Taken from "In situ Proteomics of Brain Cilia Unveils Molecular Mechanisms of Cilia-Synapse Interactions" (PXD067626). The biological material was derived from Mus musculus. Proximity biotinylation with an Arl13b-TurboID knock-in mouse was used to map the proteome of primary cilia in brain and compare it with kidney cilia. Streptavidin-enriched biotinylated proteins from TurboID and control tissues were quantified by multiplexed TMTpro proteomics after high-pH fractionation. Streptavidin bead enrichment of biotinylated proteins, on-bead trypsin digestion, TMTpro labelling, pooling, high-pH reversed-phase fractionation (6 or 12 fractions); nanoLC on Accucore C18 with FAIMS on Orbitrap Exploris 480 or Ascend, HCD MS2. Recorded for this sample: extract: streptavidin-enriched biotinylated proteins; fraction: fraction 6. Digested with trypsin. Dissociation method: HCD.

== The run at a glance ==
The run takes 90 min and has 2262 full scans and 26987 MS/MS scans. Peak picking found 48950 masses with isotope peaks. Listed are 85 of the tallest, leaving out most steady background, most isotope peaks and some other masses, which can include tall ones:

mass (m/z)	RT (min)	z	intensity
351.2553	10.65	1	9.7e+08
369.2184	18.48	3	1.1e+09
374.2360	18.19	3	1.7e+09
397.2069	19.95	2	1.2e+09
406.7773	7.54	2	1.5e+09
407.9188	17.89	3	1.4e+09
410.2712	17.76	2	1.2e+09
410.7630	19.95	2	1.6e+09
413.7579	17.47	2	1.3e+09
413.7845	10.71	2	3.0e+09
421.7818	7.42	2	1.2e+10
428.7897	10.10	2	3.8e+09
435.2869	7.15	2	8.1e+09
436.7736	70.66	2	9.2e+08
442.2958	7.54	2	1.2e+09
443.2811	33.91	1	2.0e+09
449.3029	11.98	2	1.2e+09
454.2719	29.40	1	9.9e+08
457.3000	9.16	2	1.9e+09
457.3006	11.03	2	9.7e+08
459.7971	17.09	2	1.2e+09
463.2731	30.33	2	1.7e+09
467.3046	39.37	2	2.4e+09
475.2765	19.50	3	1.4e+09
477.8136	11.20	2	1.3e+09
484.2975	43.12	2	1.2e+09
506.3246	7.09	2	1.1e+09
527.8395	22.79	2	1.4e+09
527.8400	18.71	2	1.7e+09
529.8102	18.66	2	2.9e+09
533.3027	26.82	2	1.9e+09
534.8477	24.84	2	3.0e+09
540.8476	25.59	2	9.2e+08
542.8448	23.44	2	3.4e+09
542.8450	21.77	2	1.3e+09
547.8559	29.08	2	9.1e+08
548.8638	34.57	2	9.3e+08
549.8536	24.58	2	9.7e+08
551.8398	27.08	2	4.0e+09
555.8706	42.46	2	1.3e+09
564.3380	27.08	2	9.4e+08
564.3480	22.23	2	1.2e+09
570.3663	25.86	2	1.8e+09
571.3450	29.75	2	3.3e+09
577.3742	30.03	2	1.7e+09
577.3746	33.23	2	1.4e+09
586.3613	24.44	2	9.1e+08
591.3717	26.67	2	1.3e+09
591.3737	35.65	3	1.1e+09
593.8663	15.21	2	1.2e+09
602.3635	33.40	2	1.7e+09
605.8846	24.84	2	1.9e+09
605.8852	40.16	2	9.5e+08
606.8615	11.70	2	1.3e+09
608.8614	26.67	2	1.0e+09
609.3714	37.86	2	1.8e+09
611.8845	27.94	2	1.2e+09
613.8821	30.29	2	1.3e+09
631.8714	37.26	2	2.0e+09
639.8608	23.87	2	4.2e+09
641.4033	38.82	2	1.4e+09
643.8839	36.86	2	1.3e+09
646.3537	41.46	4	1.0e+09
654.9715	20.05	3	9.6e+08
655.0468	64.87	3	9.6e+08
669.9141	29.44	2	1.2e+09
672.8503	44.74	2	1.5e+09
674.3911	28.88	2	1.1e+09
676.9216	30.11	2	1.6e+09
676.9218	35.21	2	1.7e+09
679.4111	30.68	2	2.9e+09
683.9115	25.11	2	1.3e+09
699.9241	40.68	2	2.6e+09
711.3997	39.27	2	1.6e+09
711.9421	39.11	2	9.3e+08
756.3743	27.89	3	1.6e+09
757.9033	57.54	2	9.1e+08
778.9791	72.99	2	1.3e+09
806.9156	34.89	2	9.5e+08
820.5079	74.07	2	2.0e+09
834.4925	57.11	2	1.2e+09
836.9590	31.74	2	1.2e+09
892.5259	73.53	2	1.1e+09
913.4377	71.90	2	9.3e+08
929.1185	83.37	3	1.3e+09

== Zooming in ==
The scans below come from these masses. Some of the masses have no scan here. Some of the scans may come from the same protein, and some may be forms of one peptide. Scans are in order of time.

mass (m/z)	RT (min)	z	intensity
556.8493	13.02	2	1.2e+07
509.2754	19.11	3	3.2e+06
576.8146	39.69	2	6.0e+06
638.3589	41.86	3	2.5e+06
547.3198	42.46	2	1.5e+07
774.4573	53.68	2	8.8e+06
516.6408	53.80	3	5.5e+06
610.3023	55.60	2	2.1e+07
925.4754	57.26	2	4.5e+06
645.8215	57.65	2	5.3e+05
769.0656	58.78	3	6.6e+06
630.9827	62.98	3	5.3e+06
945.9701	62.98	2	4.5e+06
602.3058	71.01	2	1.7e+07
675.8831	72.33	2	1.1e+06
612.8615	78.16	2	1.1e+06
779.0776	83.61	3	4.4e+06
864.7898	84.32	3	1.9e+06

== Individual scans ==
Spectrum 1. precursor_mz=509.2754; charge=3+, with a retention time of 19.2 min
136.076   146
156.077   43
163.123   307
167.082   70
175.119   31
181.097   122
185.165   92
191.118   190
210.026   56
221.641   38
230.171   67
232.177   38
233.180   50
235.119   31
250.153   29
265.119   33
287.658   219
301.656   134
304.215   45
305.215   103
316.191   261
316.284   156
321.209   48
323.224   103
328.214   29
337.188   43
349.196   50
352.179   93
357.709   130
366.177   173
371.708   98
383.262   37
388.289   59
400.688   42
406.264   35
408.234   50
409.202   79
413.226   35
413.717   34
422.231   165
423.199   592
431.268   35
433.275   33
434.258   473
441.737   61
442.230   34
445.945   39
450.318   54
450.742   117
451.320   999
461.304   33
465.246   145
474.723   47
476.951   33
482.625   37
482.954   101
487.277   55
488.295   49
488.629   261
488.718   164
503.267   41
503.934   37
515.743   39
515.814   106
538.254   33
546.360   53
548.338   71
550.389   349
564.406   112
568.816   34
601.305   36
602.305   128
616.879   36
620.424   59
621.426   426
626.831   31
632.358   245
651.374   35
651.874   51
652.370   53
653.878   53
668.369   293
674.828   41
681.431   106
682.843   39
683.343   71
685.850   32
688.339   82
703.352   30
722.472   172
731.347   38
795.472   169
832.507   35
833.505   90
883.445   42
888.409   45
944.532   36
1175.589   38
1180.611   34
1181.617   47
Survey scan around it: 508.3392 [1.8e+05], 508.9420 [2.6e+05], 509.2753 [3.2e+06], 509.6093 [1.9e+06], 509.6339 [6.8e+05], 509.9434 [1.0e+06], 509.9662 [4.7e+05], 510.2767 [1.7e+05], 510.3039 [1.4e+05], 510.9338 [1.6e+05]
Ion assignments:
y1 451.320
y2 550.389
y3 681.431
y4 795.472
b1 465.246
b2 602.305
b2 2+ 301.656
b3 731.347
b3 2+ 366.177
b4 2+ 423.199
b5 2+ 488.718
b6 2+ 538.254
a3 703.352
prec-H2O 3+ 503.267
tag ion 305.215
Possible peptides: {"[TMTpro]-C[Carbamidomethyl]HENMVK[TMTpro]": 0.98}

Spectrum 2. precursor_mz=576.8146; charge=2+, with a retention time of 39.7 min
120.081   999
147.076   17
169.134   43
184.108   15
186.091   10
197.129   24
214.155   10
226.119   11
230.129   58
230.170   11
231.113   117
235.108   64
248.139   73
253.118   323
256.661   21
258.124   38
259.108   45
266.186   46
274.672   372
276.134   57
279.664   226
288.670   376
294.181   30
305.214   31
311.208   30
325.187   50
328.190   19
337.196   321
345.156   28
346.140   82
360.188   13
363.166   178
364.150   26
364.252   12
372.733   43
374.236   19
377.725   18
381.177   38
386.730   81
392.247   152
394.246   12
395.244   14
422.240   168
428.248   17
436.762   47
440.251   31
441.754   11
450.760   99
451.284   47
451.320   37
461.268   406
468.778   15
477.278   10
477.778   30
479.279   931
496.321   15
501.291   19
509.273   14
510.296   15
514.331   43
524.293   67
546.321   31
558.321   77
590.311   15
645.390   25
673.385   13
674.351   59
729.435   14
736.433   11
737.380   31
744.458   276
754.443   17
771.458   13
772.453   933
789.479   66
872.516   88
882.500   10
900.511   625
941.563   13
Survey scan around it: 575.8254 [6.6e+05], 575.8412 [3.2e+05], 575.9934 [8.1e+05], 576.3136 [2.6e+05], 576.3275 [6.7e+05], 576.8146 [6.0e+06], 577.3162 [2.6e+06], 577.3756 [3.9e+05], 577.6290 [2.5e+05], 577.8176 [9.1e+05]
Ion assignments:
y2 253.118
y3 381.177
y6 674.351
b1 392.247
b2 479.279
b4 673.385
b5 772.453
b6 900.511
y2-H2O 235.108
y3-H2O 363.166
y3-NH3 364.150
b2-H2O 461.268
b3-H2O 558.321
b5-H2O 754.443
b6-H2O 882.500
a1 364.252
a2 451.284
a4 645.390
a5 744.458
a6 872.516
int. PV-CO 169.134
int. PV 197.129
int. QF-CO 248.139
int. QF 276.134
int. PPV 294.181
int. PVQ 325.187
int. PPVQ 422.240
imm(F) 120.081
tag ion 305.214
Possible peptides: {"[TMTpro]-SSPPVQFS": 0.98}

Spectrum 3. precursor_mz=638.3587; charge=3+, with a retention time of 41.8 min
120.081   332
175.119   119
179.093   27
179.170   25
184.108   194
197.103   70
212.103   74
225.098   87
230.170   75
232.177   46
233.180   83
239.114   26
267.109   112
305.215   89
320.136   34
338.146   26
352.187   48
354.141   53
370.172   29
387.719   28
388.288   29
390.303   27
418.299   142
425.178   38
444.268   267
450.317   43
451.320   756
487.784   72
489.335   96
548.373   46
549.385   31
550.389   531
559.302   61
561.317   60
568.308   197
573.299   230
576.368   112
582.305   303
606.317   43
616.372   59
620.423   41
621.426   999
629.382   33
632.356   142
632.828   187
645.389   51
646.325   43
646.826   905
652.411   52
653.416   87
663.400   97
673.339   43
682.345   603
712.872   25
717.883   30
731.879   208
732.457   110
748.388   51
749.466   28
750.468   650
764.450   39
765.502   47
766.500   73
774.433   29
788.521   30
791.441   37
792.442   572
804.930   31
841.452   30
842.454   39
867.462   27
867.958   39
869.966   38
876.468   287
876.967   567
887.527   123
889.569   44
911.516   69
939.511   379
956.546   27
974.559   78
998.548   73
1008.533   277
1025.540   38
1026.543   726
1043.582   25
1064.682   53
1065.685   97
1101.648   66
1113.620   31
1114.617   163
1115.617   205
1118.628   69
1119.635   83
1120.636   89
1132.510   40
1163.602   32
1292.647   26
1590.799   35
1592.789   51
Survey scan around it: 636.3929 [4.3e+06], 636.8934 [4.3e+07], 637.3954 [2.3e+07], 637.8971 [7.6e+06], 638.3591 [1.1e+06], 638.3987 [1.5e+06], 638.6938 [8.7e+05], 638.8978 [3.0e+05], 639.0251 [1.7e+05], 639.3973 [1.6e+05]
Ion assignments:
y1 451.320
y2 550.389
y3 621.426
y4 750.468
y5 887.527
y5 2+ 444.268
y6 974.559
y6 2+ 487.784
y7 2+ 561.317
y10 2+ 712.872
y11 2+ 748.388
b1 418.299
b2 489.335
b3 576.368
b4 663.400
b5 792.442
b6 939.511
b7 1026.543
b8 1163.602
b8 2+ 582.305
b9 1292.647
b9 2+ 646.826
b10 2+ 682.345
b11 2+ 731.879
y4-H2O 732.457
y6-H2O 956.546
b4-H2O 645.389
b5-H2O 774.433
b7-H2O 1008.533
b8-H2O 2+ 573.299
b10-H2O 2+ 673.339
a1 390.303
a3 548.373
a5 764.450
a6 911.516
a7 998.548
prec-H2O 3+ 632.356
int. SH-CO 197.103
int. SH 225.098
int. HE-CO 239.114
int. HE 267.109
int. HEA-H2O 320.136
int. HEA 338.146
int. SHE 354.141
int. SHEA 425.178
imm(F) 120.081
tag ion 305.215
Possible peptides: {"[TMTpro]-LASSEFSHEAVK[TMTpro]": 0.99}

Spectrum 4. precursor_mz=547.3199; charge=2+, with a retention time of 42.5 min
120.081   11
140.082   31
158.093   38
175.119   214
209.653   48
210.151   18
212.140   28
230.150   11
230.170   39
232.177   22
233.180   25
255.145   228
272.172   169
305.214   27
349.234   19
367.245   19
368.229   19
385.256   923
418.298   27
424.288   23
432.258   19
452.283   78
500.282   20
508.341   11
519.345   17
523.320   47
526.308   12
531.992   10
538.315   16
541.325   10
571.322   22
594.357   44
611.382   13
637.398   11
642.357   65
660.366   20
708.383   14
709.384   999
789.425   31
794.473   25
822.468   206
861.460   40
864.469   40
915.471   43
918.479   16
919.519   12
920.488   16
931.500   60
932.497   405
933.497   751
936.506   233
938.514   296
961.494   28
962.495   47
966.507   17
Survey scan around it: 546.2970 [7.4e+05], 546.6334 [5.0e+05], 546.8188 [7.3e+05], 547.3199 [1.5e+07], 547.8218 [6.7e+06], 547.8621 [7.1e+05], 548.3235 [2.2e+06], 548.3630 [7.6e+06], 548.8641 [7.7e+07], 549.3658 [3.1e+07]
Ion assignments:
y1 175.119
y2 272.172
y3 385.256
y4 500.282
y5 571.322
y6 642.357
b1 452.283
b2 523.320
b3 594.357
b4 709.384
b5 822.468
b6 919.519
y1-NH3 158.093
y2-NH3 255.145
y3-H2O 367.245
y3-NH3 368.229
a1 424.288
a5 794.473
prec-H2O 2+ 538.315
imm(F) 120.081
tag ion 305.214
Possible peptides: {"[TMTpro]-FAADIPR": 0.99}

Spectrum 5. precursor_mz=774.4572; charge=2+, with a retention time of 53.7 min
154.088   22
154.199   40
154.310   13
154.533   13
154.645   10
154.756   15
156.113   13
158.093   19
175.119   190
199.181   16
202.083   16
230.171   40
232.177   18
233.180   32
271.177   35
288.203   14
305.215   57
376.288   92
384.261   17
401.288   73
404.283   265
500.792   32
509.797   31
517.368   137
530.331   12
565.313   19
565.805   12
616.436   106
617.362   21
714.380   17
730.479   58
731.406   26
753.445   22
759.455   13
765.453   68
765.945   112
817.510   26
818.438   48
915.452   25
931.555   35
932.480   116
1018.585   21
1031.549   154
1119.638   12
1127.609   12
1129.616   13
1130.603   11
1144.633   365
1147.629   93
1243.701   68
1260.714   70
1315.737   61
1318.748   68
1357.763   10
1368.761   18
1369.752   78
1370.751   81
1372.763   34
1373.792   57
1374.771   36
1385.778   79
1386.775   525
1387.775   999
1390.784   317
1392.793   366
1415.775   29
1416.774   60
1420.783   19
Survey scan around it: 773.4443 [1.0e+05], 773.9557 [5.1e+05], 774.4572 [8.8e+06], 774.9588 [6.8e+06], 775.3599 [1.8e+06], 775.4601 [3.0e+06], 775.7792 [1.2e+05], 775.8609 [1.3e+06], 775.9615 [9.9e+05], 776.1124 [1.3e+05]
Ion assignments:
y1 175.119
y2 288.203
y3 401.288
y4 530.331
y5 617.362
y6 731.406
y7 818.438
y8 932.480
y9 1031.549
y10 1144.633
b1 404.283
b2 517.368
b3 616.436
b4 730.479
b5 817.510
b6 931.555
b7 1018.585
b8 1147.629
b9 1260.714
b10 1373.792
y1-NH3 158.093
y2-NH3 271.177
y3-NH3 384.261
y6-NH3 714.380
y8-NH3 915.452
y10-NH3 1127.609
b8-H2O 1129.616
b8-NH3 1130.603
a1 376.288
a8 1119.638
prec-H2O 2+ 765.453
prec-NH3 2+ 765.945
int. NS 202.083
tag ion 305.215
Possible peptides: {"[TMTpro]-VLVNSNSELIR": 0.99}

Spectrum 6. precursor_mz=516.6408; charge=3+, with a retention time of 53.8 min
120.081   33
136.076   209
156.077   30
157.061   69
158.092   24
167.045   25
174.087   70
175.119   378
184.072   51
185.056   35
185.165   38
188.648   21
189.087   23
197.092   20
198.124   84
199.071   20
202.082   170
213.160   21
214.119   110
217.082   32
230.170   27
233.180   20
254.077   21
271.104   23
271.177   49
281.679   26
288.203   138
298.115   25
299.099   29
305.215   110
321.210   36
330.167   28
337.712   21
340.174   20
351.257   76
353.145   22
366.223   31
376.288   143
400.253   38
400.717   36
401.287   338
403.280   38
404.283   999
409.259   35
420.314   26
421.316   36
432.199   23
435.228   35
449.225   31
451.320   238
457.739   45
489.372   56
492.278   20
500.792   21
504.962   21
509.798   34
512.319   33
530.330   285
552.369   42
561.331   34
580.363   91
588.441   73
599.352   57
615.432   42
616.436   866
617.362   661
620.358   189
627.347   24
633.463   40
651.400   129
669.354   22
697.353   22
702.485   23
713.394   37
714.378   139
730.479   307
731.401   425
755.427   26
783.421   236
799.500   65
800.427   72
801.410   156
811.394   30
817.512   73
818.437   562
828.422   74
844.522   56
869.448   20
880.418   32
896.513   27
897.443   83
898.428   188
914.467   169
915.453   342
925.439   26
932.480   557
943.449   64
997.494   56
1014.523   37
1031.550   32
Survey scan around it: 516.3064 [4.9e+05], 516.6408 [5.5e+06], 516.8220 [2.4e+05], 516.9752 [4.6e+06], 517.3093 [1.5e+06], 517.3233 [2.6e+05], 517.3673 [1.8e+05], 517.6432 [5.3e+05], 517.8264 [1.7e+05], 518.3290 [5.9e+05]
The same neutral mass as scan 5, at another charge and at about the same time. Shared peaks include that scan's y2, y3, y4, y5, y6, y7, y8 and y9.
Ion assignments:
y1 175.119
y2 288.203
y3 401.287
y4 530.330
y5 617.362
y6 731.401
y7 818.437
y8 932.480
y9 1031.550
b1 404.283
b3 616.436
b4 730.479
b5 817.512
y1-NH3 158.092
y2-NH3 271.177
y4-H2O 512.319
y5-H2O 599.352
y6-H2O 713.394
y6-NH3 714.378
y7-H2O 800.427
y7-NH3 801.410
y7-H2O 2+ 400.717
y8-H2O 914.467
y8-NH3 915.453
y8-H2O 2+ 457.739
y9-NH3 1014.523
b5-H2O 799.500
a1 376.288
a2 489.372
a3 588.441
a4 702.485
int. NS-CO 174.087
int. NS-H2O 184.072
int. LV-CO 185.165
int. SE-CO 189.087
int. SE-H2O 199.071
int. NS 202.082
int. LV 213.160
int. VN 214.119
int. SE 217.082
int. SEL 330.167
tag ion 305.215
Possible peptides: {"[TMTpro]-VLVNSNSELIR": 0.99}

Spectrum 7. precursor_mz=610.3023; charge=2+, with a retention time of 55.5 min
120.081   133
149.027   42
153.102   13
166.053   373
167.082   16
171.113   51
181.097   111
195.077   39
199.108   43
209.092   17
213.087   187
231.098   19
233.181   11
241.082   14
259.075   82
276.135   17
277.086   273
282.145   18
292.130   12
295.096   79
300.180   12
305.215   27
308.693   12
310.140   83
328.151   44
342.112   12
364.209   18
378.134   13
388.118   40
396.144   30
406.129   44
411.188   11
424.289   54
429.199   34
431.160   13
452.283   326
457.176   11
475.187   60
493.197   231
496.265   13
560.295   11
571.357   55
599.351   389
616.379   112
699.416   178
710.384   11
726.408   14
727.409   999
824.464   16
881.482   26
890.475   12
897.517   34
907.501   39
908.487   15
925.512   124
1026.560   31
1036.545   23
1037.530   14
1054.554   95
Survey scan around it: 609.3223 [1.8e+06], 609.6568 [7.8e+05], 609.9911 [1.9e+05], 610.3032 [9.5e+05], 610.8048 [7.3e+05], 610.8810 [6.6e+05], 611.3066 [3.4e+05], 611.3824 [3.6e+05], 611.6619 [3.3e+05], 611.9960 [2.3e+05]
Ion assignments:
y1 166.053
y2 295.096
y3 396.144
y4 493.197
b1 452.283
b2 599.351
b3 727.409
b4 824.464
b5 925.512
b6 1054.554
y2-CH4SO 231.098
y2-H2O 277.086
y3-H2O 378.134
y4-CH4SO 429.199
y4-H2O 475.187
b3-NH3 710.384
b5-H2O 907.501
b5-NH3 908.487
b6-H2O 1036.545
b6-NH3 1037.530
a1 424.289
a2 571.357
a3 699.416
a5 897.517
a6 1026.560
int. PT-CO 171.113
int. PT-H2O 181.097
int. PT 199.108
int. FQ 276.135
int. PTE-H2O 310.140
int. PTE 328.151
imm(F) 120.081
tag ion 305.215
Possible peptides: {"[TMTpro]-FFQPTEM[Oxidation]": 0.99}

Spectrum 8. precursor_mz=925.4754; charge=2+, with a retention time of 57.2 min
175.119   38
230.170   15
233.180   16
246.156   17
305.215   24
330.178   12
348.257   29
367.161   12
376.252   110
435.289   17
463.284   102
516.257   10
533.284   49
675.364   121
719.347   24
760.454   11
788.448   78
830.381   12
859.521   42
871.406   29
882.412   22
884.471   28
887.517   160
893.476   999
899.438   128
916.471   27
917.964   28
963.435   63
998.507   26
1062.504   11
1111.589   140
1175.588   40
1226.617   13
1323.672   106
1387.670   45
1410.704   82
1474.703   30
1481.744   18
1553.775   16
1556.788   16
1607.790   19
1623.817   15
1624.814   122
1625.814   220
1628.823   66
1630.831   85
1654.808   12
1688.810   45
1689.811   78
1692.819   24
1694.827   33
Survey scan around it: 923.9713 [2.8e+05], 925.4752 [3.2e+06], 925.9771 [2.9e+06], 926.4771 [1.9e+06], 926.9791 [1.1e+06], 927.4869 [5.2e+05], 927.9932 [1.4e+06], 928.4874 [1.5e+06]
Ion assignments:
y1 175.119
y2 246.156
y4 533.284
y6 719.347
y8 963.435
y9 1062.504
y10 1175.588
y12 1387.670
y13 1474.703
b1 376.252
b2 463.284
b4 675.364
b5 788.448
b6 887.517
y3-NH3 330.178
y4-NH3 516.257
y8-CH4SO 899.438
y9-CH4SO 998.507
y10-CH4SO 1111.589
y11-CH4SO 1226.617
y12-CH4SO 1323.672
y13-CH4SO 1410.704
a1 348.257
a2 435.289
a5 760.454
a6 859.521
prec-CH4SO 2+ 893.476
prec-H2O 2+ 916.471
tag ion 305.215
Possible peptides: {"[TMTpro]-ASPDLVPM[Oxidation]GEWTAR": 0.99}

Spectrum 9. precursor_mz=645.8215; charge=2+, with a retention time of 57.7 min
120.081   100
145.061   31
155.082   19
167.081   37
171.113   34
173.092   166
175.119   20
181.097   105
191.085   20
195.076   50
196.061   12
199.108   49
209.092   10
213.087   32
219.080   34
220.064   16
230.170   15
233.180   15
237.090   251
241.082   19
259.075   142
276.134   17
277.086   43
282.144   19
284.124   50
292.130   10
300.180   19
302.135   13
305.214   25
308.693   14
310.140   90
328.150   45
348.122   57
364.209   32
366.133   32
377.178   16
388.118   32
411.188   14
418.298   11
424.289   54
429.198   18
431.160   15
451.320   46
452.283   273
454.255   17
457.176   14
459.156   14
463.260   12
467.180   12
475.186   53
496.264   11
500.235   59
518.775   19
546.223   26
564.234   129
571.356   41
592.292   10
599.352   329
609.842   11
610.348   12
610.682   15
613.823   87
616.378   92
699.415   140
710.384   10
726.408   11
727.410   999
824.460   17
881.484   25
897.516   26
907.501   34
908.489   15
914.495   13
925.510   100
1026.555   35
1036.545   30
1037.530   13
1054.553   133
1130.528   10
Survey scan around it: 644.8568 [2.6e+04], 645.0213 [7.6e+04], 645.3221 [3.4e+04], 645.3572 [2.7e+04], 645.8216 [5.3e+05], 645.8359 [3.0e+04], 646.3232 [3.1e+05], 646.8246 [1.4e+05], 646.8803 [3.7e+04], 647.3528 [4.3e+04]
Relative to scan 7, this peptide measures about 71.04 Da heavier. Recurring here: that scan's b1, b2, b3, b4, b5 and b6. Moved by the same mass: scan 7's y1 to 237.090 (y2 here), y2 to 366.133 (y3 here), y3 to 467.180 (y4 here), y4 to 564.234 (y5 here).
Ion assignments:
y2 237.090
y3 366.133
y4 467.180
y5 564.234
b1 452.283
b2 599.352
b3 727.410
b4 824.460
b5 925.510
b6 1054.553
y2-CH4SO 173.092
y2-H2O 219.080
y3-CH4SO 302.135
y3-H2O 348.122
y5-CH4SO 500.235
y5-H2O 546.223
b3-NH3 710.384
b5-H2O 907.501
b5-NH3 908.489
b6-H2O 1036.545
b6-NH3 1037.530
a1 424.289
a2 571.356
a3 699.415
a5 897.516
a6 1026.555
prec-CH4SO 2+ 613.823
int. PT-CO 171.113
int. PT-H2O 181.097
int. PT 199.108
int. EM[Oxidation]-H2O 259.075
int. FQ 276.134
int. EM[Oxidation] 277.086
int. PTE-H2O 310.140
int. PTE 328.150
int. PTEM[Oxidation] 475.186
imm(F) 120.081
tag ion 305.214
Possible peptides: {"[TMTpro]-FFQPTEM[Oxidation]A": 0.99}

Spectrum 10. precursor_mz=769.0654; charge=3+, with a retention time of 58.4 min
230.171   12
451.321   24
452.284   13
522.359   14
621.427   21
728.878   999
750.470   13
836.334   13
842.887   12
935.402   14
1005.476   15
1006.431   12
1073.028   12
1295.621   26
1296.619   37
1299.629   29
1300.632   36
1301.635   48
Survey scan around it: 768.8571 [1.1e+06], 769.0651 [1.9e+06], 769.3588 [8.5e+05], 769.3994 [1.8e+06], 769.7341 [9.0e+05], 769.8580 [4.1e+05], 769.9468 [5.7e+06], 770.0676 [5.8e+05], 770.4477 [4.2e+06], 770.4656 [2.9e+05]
Against scan 3, the neutral mass is about 392.12 Da heavier. Shared peaks include that scan's y1, y3 and y4. Shifted by that mass, divided by the ion's charge: scan 3's b9 2+ to 842.887 (b12 2+ here).
Ion assignments:
y1 451.321
y3 621.427
y4 750.470
b12 2+ 842.887
Possible peptides: {"[TMTpro]-MC[Carbamidomethyl]TLASSEFSHEAVK[TMTpro]": 0.60}

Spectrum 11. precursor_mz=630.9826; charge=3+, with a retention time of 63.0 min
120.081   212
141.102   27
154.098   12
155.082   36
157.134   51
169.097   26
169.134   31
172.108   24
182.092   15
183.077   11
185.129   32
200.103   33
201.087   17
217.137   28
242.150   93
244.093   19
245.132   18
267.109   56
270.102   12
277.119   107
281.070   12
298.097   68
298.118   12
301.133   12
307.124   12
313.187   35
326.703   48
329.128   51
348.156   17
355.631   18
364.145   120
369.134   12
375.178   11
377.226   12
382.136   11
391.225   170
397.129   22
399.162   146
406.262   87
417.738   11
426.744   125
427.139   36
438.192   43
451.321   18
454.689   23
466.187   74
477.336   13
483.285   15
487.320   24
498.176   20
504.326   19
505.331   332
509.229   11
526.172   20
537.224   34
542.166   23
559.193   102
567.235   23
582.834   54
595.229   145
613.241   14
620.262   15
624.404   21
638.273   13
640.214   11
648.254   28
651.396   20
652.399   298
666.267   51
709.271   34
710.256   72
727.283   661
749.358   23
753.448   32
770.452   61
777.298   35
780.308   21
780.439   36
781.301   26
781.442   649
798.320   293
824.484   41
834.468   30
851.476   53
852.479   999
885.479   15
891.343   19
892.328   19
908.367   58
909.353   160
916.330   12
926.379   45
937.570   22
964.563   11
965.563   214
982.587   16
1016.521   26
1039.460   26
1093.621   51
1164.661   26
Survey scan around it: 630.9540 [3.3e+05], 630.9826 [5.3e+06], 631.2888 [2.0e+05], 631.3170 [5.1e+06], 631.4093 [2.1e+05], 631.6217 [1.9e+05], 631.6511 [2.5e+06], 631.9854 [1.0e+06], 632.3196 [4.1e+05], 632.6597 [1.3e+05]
Ion assignments:
y3 399.162
y4 559.193
y6 727.283
y6 2+ 364.145
y7 798.320
y8 926.379
y9 1039.460
b1 406.262
b2 505.331
b3 652.399
b4 781.442
b5 852.479
b6 965.563
b7 1093.621
b8 1164.661
y2-H2O 244.093
y3-NH3 382.136
y4-NH3 542.166
y6-H2O 709.271
y6-NH3 710.256
y6-NH3 2+ 355.631
y7-H2O 780.308
y7-NH3 781.301
y8-H2O 908.367
y8-NH3 909.353
y8-H2O 2+ 454.689
b2-H2O 487.320
b5-H2O 834.468
a2 477.336
a3 624.404
a4 753.448
a5 824.484
a6 937.570
int. AP-CO 141.102
int. AL-CO 157.134
int. AP 169.097
int. QA-CO 172.108
int. EA-H2O 183.077
int. AL 185.129
int. QA 200.103
int. EA 201.087
int. LQ 242.150
int. HE 267.109
int. C[Carbamidomethyl]H-CO 270.102
int. FE 277.119
int. C[Carbamidomethyl]H 298.097
int. ALQ 313.187
int. PAC[Carbamidomethyl] 329.128
int. FEA 348.156
int. AC[Carbamidomethyl]H 369.134
int. C[Carbamidomethyl]HE 427.139
int. PAC[Carbamidomethyl]H 466.187
int. AC[Carbamidomethyl]HE 498.176
int. PAC[Carbamidomethyl]HE 595.229
imm(F) 120.081
Possible peptides: {"[TMTpro]-TVFEALQAPAC[Carbamidomethyl]HEN": 0.99}

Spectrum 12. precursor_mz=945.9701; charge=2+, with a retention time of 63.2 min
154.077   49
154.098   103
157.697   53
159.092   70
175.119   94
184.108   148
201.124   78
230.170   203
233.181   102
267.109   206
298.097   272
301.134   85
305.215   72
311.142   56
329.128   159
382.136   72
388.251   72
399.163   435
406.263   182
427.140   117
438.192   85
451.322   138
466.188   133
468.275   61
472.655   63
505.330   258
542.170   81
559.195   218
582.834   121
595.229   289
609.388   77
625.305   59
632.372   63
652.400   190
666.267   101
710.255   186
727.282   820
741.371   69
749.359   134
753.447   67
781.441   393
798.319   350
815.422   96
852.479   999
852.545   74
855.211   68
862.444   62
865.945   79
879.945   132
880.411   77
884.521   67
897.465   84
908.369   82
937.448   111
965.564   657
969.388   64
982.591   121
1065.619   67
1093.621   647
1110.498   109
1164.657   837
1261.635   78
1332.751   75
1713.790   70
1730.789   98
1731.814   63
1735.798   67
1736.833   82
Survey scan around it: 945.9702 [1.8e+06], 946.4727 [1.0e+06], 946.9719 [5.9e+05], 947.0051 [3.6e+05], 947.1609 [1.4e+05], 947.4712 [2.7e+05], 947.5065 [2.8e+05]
Same neutral mass as scan 11, at another charge and at about the same time. The peaks in common include scan 11's b5, b6, b7, b8, y3, y4, y6 and y7.
Ion assignments:
y3 399.163
y4 559.195
y6 727.282
y7 798.319
y10 1110.498
b1 406.263
b2 505.330
b3 652.400
b4 781.441
b5 852.479
b6 965.564
b7 1093.621
b8 1164.657
b10 1332.751
b12 2+ 815.422
b13 2+ 879.945
y3-NH3 382.136
y4-NH3 542.170
y6-NH3 710.255
y8-H2O 908.369
a4 753.447
int. HE 267.109
int. C[Carbamidomethyl]H 298.097
int. PAC[Carbamidomethyl] 329.128
int. C[Carbamidomethyl]HE 427.140
int. PAC[Carbamidomethyl]H 466.188
int. PAC[Carbamidomethyl]HE 595.229
tag ion 305.215
Possible peptides: {"[TMTpro]-TVFEALQAPAC[Carbamidomethyl]HEN": 0.99}

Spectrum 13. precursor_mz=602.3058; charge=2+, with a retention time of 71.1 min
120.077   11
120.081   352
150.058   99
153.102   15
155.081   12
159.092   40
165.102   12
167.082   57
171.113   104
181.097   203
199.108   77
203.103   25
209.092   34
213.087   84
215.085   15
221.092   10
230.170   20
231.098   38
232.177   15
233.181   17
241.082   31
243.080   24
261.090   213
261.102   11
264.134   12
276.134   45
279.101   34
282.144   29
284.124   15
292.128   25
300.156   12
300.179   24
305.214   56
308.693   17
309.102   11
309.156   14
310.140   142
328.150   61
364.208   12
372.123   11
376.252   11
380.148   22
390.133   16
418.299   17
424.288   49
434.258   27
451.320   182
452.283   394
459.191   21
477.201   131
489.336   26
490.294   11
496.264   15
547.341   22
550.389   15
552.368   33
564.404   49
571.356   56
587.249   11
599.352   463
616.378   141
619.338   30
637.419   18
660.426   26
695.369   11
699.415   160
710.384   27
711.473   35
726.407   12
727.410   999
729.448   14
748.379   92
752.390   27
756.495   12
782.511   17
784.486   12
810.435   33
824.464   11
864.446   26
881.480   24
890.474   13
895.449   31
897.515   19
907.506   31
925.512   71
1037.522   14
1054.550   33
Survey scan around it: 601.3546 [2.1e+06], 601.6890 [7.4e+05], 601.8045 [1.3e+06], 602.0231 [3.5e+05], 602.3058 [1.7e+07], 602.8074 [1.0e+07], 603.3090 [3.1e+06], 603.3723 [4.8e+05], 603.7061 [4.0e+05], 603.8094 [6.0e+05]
Compared with scan 7, this peptide measures about 15.99 Da lighter. Shared peaks include that scan's b1, b2, b3, b4, b5 and b6. Shifted by that mass: that scan's y1 to 150.058, y2 to 279.101, y3 to 380.148, y4 to 477.201.
Ion assignments:
y1 150.058
y2 279.101
y3 380.148
y4 477.201
b1 452.283
b2 599.352
b3 727.410
b4 824.464
b5 925.512
b6 1054.550
y2-H2O 261.090
y4-H2O 459.191
y5-H2O 587.249
b3-NH3 710.384
b5-H2O 907.506
b6-NH3 1037.522
a1 424.288
a2 571.356
a3 699.415
a5 897.515
int. PT-CO 171.113
int. PT-H2O 181.097
int. PT 199.108
int. TE-CO 203.103
int. TE-H2O 213.087
int. TE 231.098
int. FQ 276.134
int. PTE-H2O 310.140
int. PTE 328.150
imm(F) 120.081
tag ion 305.214
Possible peptides: {"[TMTpro]-FFQPTEM": 0.99}

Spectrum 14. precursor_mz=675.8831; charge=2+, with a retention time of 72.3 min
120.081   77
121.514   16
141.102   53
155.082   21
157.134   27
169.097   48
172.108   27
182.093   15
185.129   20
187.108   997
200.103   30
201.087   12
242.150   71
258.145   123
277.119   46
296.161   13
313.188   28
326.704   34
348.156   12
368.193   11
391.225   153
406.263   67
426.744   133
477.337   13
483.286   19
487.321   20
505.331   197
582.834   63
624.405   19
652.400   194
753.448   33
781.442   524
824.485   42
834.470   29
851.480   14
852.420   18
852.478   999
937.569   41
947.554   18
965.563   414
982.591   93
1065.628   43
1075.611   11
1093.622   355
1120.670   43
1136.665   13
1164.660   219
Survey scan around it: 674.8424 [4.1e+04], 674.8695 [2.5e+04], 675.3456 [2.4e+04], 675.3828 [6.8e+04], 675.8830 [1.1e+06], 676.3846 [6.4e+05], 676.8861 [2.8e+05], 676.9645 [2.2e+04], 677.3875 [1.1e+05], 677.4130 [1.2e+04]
Relative to scan 12, the neutral mass is about 540.17 Da lighter. Recurring here: scan 12's b1, b2, b3, b4, b5, b6, b7 and b8. Shifted by that mass: scan 12's y6 to 187.108 (y2 here), y7 to 258.145 (y3 here).
Ion assignments:
y2 187.108
y3 258.145
b1 406.263
b2 505.331
b3 652.400
b4 781.442
b5 852.478
b6 965.563
b7 1093.622
b8 1164.660
y2-H2O 169.097
y4-H2O 368.193
b2-H2O 487.321
b5-H2O 834.470
b6-H2O 947.554
b7-H2O 1075.611
a2 477.337
a3 624.405
a4 753.448
a5 824.485
a6 937.569
a7 1065.628
a8 1136.665
int. AL-CO 157.134
int. QA-CO 172.108
int. AL 185.129
int. QA 200.103
int. EA 201.087
int. LQ 242.150
int. FE 277.119
int. ALQ 313.188
int. FEA 348.156
imm(F) 120.081
Possible peptides: {"[TMTpro]-TVFEALQAPA": 0.99}

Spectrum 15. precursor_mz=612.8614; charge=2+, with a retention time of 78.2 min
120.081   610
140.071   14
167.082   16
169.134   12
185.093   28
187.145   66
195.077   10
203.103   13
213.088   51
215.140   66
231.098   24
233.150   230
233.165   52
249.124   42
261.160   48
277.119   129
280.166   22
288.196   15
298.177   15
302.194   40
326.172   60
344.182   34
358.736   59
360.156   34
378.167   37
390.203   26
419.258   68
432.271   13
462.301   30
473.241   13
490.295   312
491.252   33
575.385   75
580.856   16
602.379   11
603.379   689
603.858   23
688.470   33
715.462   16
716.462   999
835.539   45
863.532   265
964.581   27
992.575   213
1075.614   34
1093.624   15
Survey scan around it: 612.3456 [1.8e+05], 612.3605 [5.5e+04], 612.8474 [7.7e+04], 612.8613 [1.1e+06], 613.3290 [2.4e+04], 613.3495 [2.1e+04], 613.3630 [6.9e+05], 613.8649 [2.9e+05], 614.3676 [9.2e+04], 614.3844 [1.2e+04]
Ion assignments:
y2 233.150
b1 419.258
b2 490.295
b3 603.379
b4 716.462
b5 863.532
b6 992.575
b7 1093.624
y2-H2O 215.140
y3-H2O 344.182
y4-H2O 491.252
b7-H2O 1075.614
a2 462.301
a3 575.385
a4 688.470
a5 835.539
a6 964.581
prec-H2O 2+ 603.858
int. ET-CO 203.103
int. ET-H2O 213.088
int. ET 231.098
int. LF-CO 233.165
int. FE-CO 249.124
int. LF 261.160
int. FE 277.119
int. FET-H2O 360.156
int. FET 378.167
int. LFE 390.203
imm(F) 120.081
Possible peptides: {"[TMTpro]-NAILFETI": 0.99}

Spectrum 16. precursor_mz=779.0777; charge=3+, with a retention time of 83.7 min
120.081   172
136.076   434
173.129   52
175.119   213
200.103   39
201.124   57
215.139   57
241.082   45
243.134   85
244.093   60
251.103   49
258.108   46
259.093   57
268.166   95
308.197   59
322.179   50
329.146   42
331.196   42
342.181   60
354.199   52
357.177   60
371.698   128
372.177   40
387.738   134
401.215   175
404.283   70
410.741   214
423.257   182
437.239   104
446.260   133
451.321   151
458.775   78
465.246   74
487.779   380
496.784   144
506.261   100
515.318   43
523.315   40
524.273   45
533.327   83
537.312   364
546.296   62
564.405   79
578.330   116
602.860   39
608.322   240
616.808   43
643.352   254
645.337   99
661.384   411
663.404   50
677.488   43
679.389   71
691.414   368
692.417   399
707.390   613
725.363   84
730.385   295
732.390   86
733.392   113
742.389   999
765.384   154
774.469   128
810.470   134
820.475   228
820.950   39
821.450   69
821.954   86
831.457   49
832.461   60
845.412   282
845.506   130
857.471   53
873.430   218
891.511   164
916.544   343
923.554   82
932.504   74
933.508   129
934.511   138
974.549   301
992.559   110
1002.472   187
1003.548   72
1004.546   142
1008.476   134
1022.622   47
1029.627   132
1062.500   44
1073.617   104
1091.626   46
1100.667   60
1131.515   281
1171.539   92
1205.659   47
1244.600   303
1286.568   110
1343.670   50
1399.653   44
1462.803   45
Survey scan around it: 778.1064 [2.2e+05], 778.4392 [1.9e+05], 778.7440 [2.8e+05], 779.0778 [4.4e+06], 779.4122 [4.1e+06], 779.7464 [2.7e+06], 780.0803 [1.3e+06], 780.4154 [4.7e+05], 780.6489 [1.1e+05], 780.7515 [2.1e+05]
Ion assignments:
y1 175.119
y3 401.215
y5 645.337
y6 742.389
y6 2+ 371.698
y7 873.430
y8 1002.472
y9 1131.515
y10 1244.600
y11 1343.670
b3 608.322
b4 707.390
b5 820.475
b6 891.511
b7 992.559
b8 1091.626
b11 1462.803
y6-NH3 725.363
b7-H2O 974.549
b8-H2O 1073.617
int. PPF 342.181
int. LEE 372.177
imm(F) 120.081
Possible peptides: {"[TMTpro]-STDVLATVLEEMPPFPER": 0.99}

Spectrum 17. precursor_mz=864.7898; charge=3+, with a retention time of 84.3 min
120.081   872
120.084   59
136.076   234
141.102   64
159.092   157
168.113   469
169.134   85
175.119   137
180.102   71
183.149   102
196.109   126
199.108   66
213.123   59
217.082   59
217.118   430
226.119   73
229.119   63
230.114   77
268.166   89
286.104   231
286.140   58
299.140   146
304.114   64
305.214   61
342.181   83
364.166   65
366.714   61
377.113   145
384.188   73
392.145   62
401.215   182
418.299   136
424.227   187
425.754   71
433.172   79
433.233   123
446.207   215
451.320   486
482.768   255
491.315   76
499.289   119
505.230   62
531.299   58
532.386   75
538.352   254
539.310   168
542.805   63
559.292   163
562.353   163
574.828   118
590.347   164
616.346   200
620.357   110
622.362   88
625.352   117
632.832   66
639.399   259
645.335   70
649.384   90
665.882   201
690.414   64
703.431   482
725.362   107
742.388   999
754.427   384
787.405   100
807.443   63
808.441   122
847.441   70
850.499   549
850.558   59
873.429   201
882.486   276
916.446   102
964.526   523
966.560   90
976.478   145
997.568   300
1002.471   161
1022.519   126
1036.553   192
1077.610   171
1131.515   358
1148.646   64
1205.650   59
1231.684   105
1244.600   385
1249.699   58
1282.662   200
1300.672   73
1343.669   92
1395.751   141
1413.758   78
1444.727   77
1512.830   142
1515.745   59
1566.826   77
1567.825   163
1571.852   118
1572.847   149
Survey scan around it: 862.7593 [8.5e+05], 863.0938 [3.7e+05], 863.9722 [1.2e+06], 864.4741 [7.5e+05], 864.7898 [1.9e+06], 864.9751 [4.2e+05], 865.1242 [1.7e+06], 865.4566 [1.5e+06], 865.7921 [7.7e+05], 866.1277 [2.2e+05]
Compared with scan 16, the neutral mass is about 257.14 Da heavier. The peaks in common include scan 16's y3, y5, y6, y7, y8, y9, y10 and y11. Shifted by that mass: that scan's b4 to 964.526 (b7 here), b5 to 1077.610 (b8 here), b6 to 1148.646 (b9 here), b7 to 1249.699 (b10 here).
Ion assignments:
y1 175.119
y3 401.215
y5 645.335
y6 742.388
y7 873.429
y8 1002.471
y9 1131.515
y10 1244.600
y11 1343.669
y12 1444.727
y13 1515.745
b2 491.315
b3 562.353
b4 649.384
b7 964.526
b8 1077.610
b9 1148.646
b10 1249.699
y3-NH3 384.188
y6-NH3 725.362
b6-H2O 847.441
b10-H2O 1231.684
int. STD-H2O 286.104
int. STD 304.114
int. PPF 342.181
imm(F) 120.081
tag ion 305.214
Possible peptides: {"[TMTpro]-SVASTDVLATVLEEMPPFPER": 0.99}

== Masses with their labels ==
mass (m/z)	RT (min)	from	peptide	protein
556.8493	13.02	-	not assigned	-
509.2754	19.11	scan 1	[TMTpro]-C[Carbamidomethyl]HENMVK[TMTpro]	Ap2a1
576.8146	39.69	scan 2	[TMTpro]-SSPPVQFS	Ap2a1
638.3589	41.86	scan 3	[TMTpro]-LASSEFSHEAVK[TMTpro]	Ap2a1 (or a close relative)
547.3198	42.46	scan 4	[TMTpro]-FAADIPR	Ap2a1
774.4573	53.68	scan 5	[TMTpro]-VLVNSNSELIR	Ap2a1 (or a close relative)
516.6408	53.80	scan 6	[TMTpro]-VLVNSNSELIR	Ap2a1 (or a close relative)
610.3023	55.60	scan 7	[TMTpro]-FFQPTEM[Oxidation]	Ap2a1 (or a close relative)
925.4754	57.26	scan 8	[TMTpro]-ASPDLVPM[Oxidation]GEWTAR	Ap2a1
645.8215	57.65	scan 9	[TMTpro]-FFQPTEM[Oxidation]A	Ap2a1 (or a close relative)
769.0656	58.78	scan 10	[TMTpro]-MC[Carbamidomethyl]TLASSEFSHEAVK[TMTpro] (uncertain)	Ap2a1 (or a close relative), if the peptide is right
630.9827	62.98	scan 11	[TMTpro]-TVFEALQAPAC[Carbamidomethyl]HEN	Ap2a1 (or a close relative)
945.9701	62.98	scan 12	[TMTpro]-TVFEALQAPAC[Carbamidomethyl]HEN	Ap2a1 (or a close relative)
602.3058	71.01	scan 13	[TMTpro]-FFQPTEM	Ap2a1 (or a close relative)
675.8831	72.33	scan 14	[TMTpro]-TVFEALQAPA	Ap2a1 (or a close relative)
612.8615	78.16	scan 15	[TMTpro]-NAILFETI	Ap2a1
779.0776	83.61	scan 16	[TMTpro]-STDVLATVLEEMPPFPER	Ap2a1
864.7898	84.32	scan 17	[TMTpro]-SVASTDVLATVLEEMPPFPER	Ap2a1

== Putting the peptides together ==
- Scans 1, 2, 3, 4, 5, 6, 7, 8, 9, 11, 12, 13, 14, 15, 16 and 17: 13 peptides of AP-2 complex subunit alpha-1 (Ap2a1, P17426). These scans cover residues 100-110, 147-153, 178-191, 307-314, 356-367, 482-498, 517-524, 588-608 and 864-871 of its 977 residues. 6 of the peptides could also come from a close relative. Scan 10 may belong here too.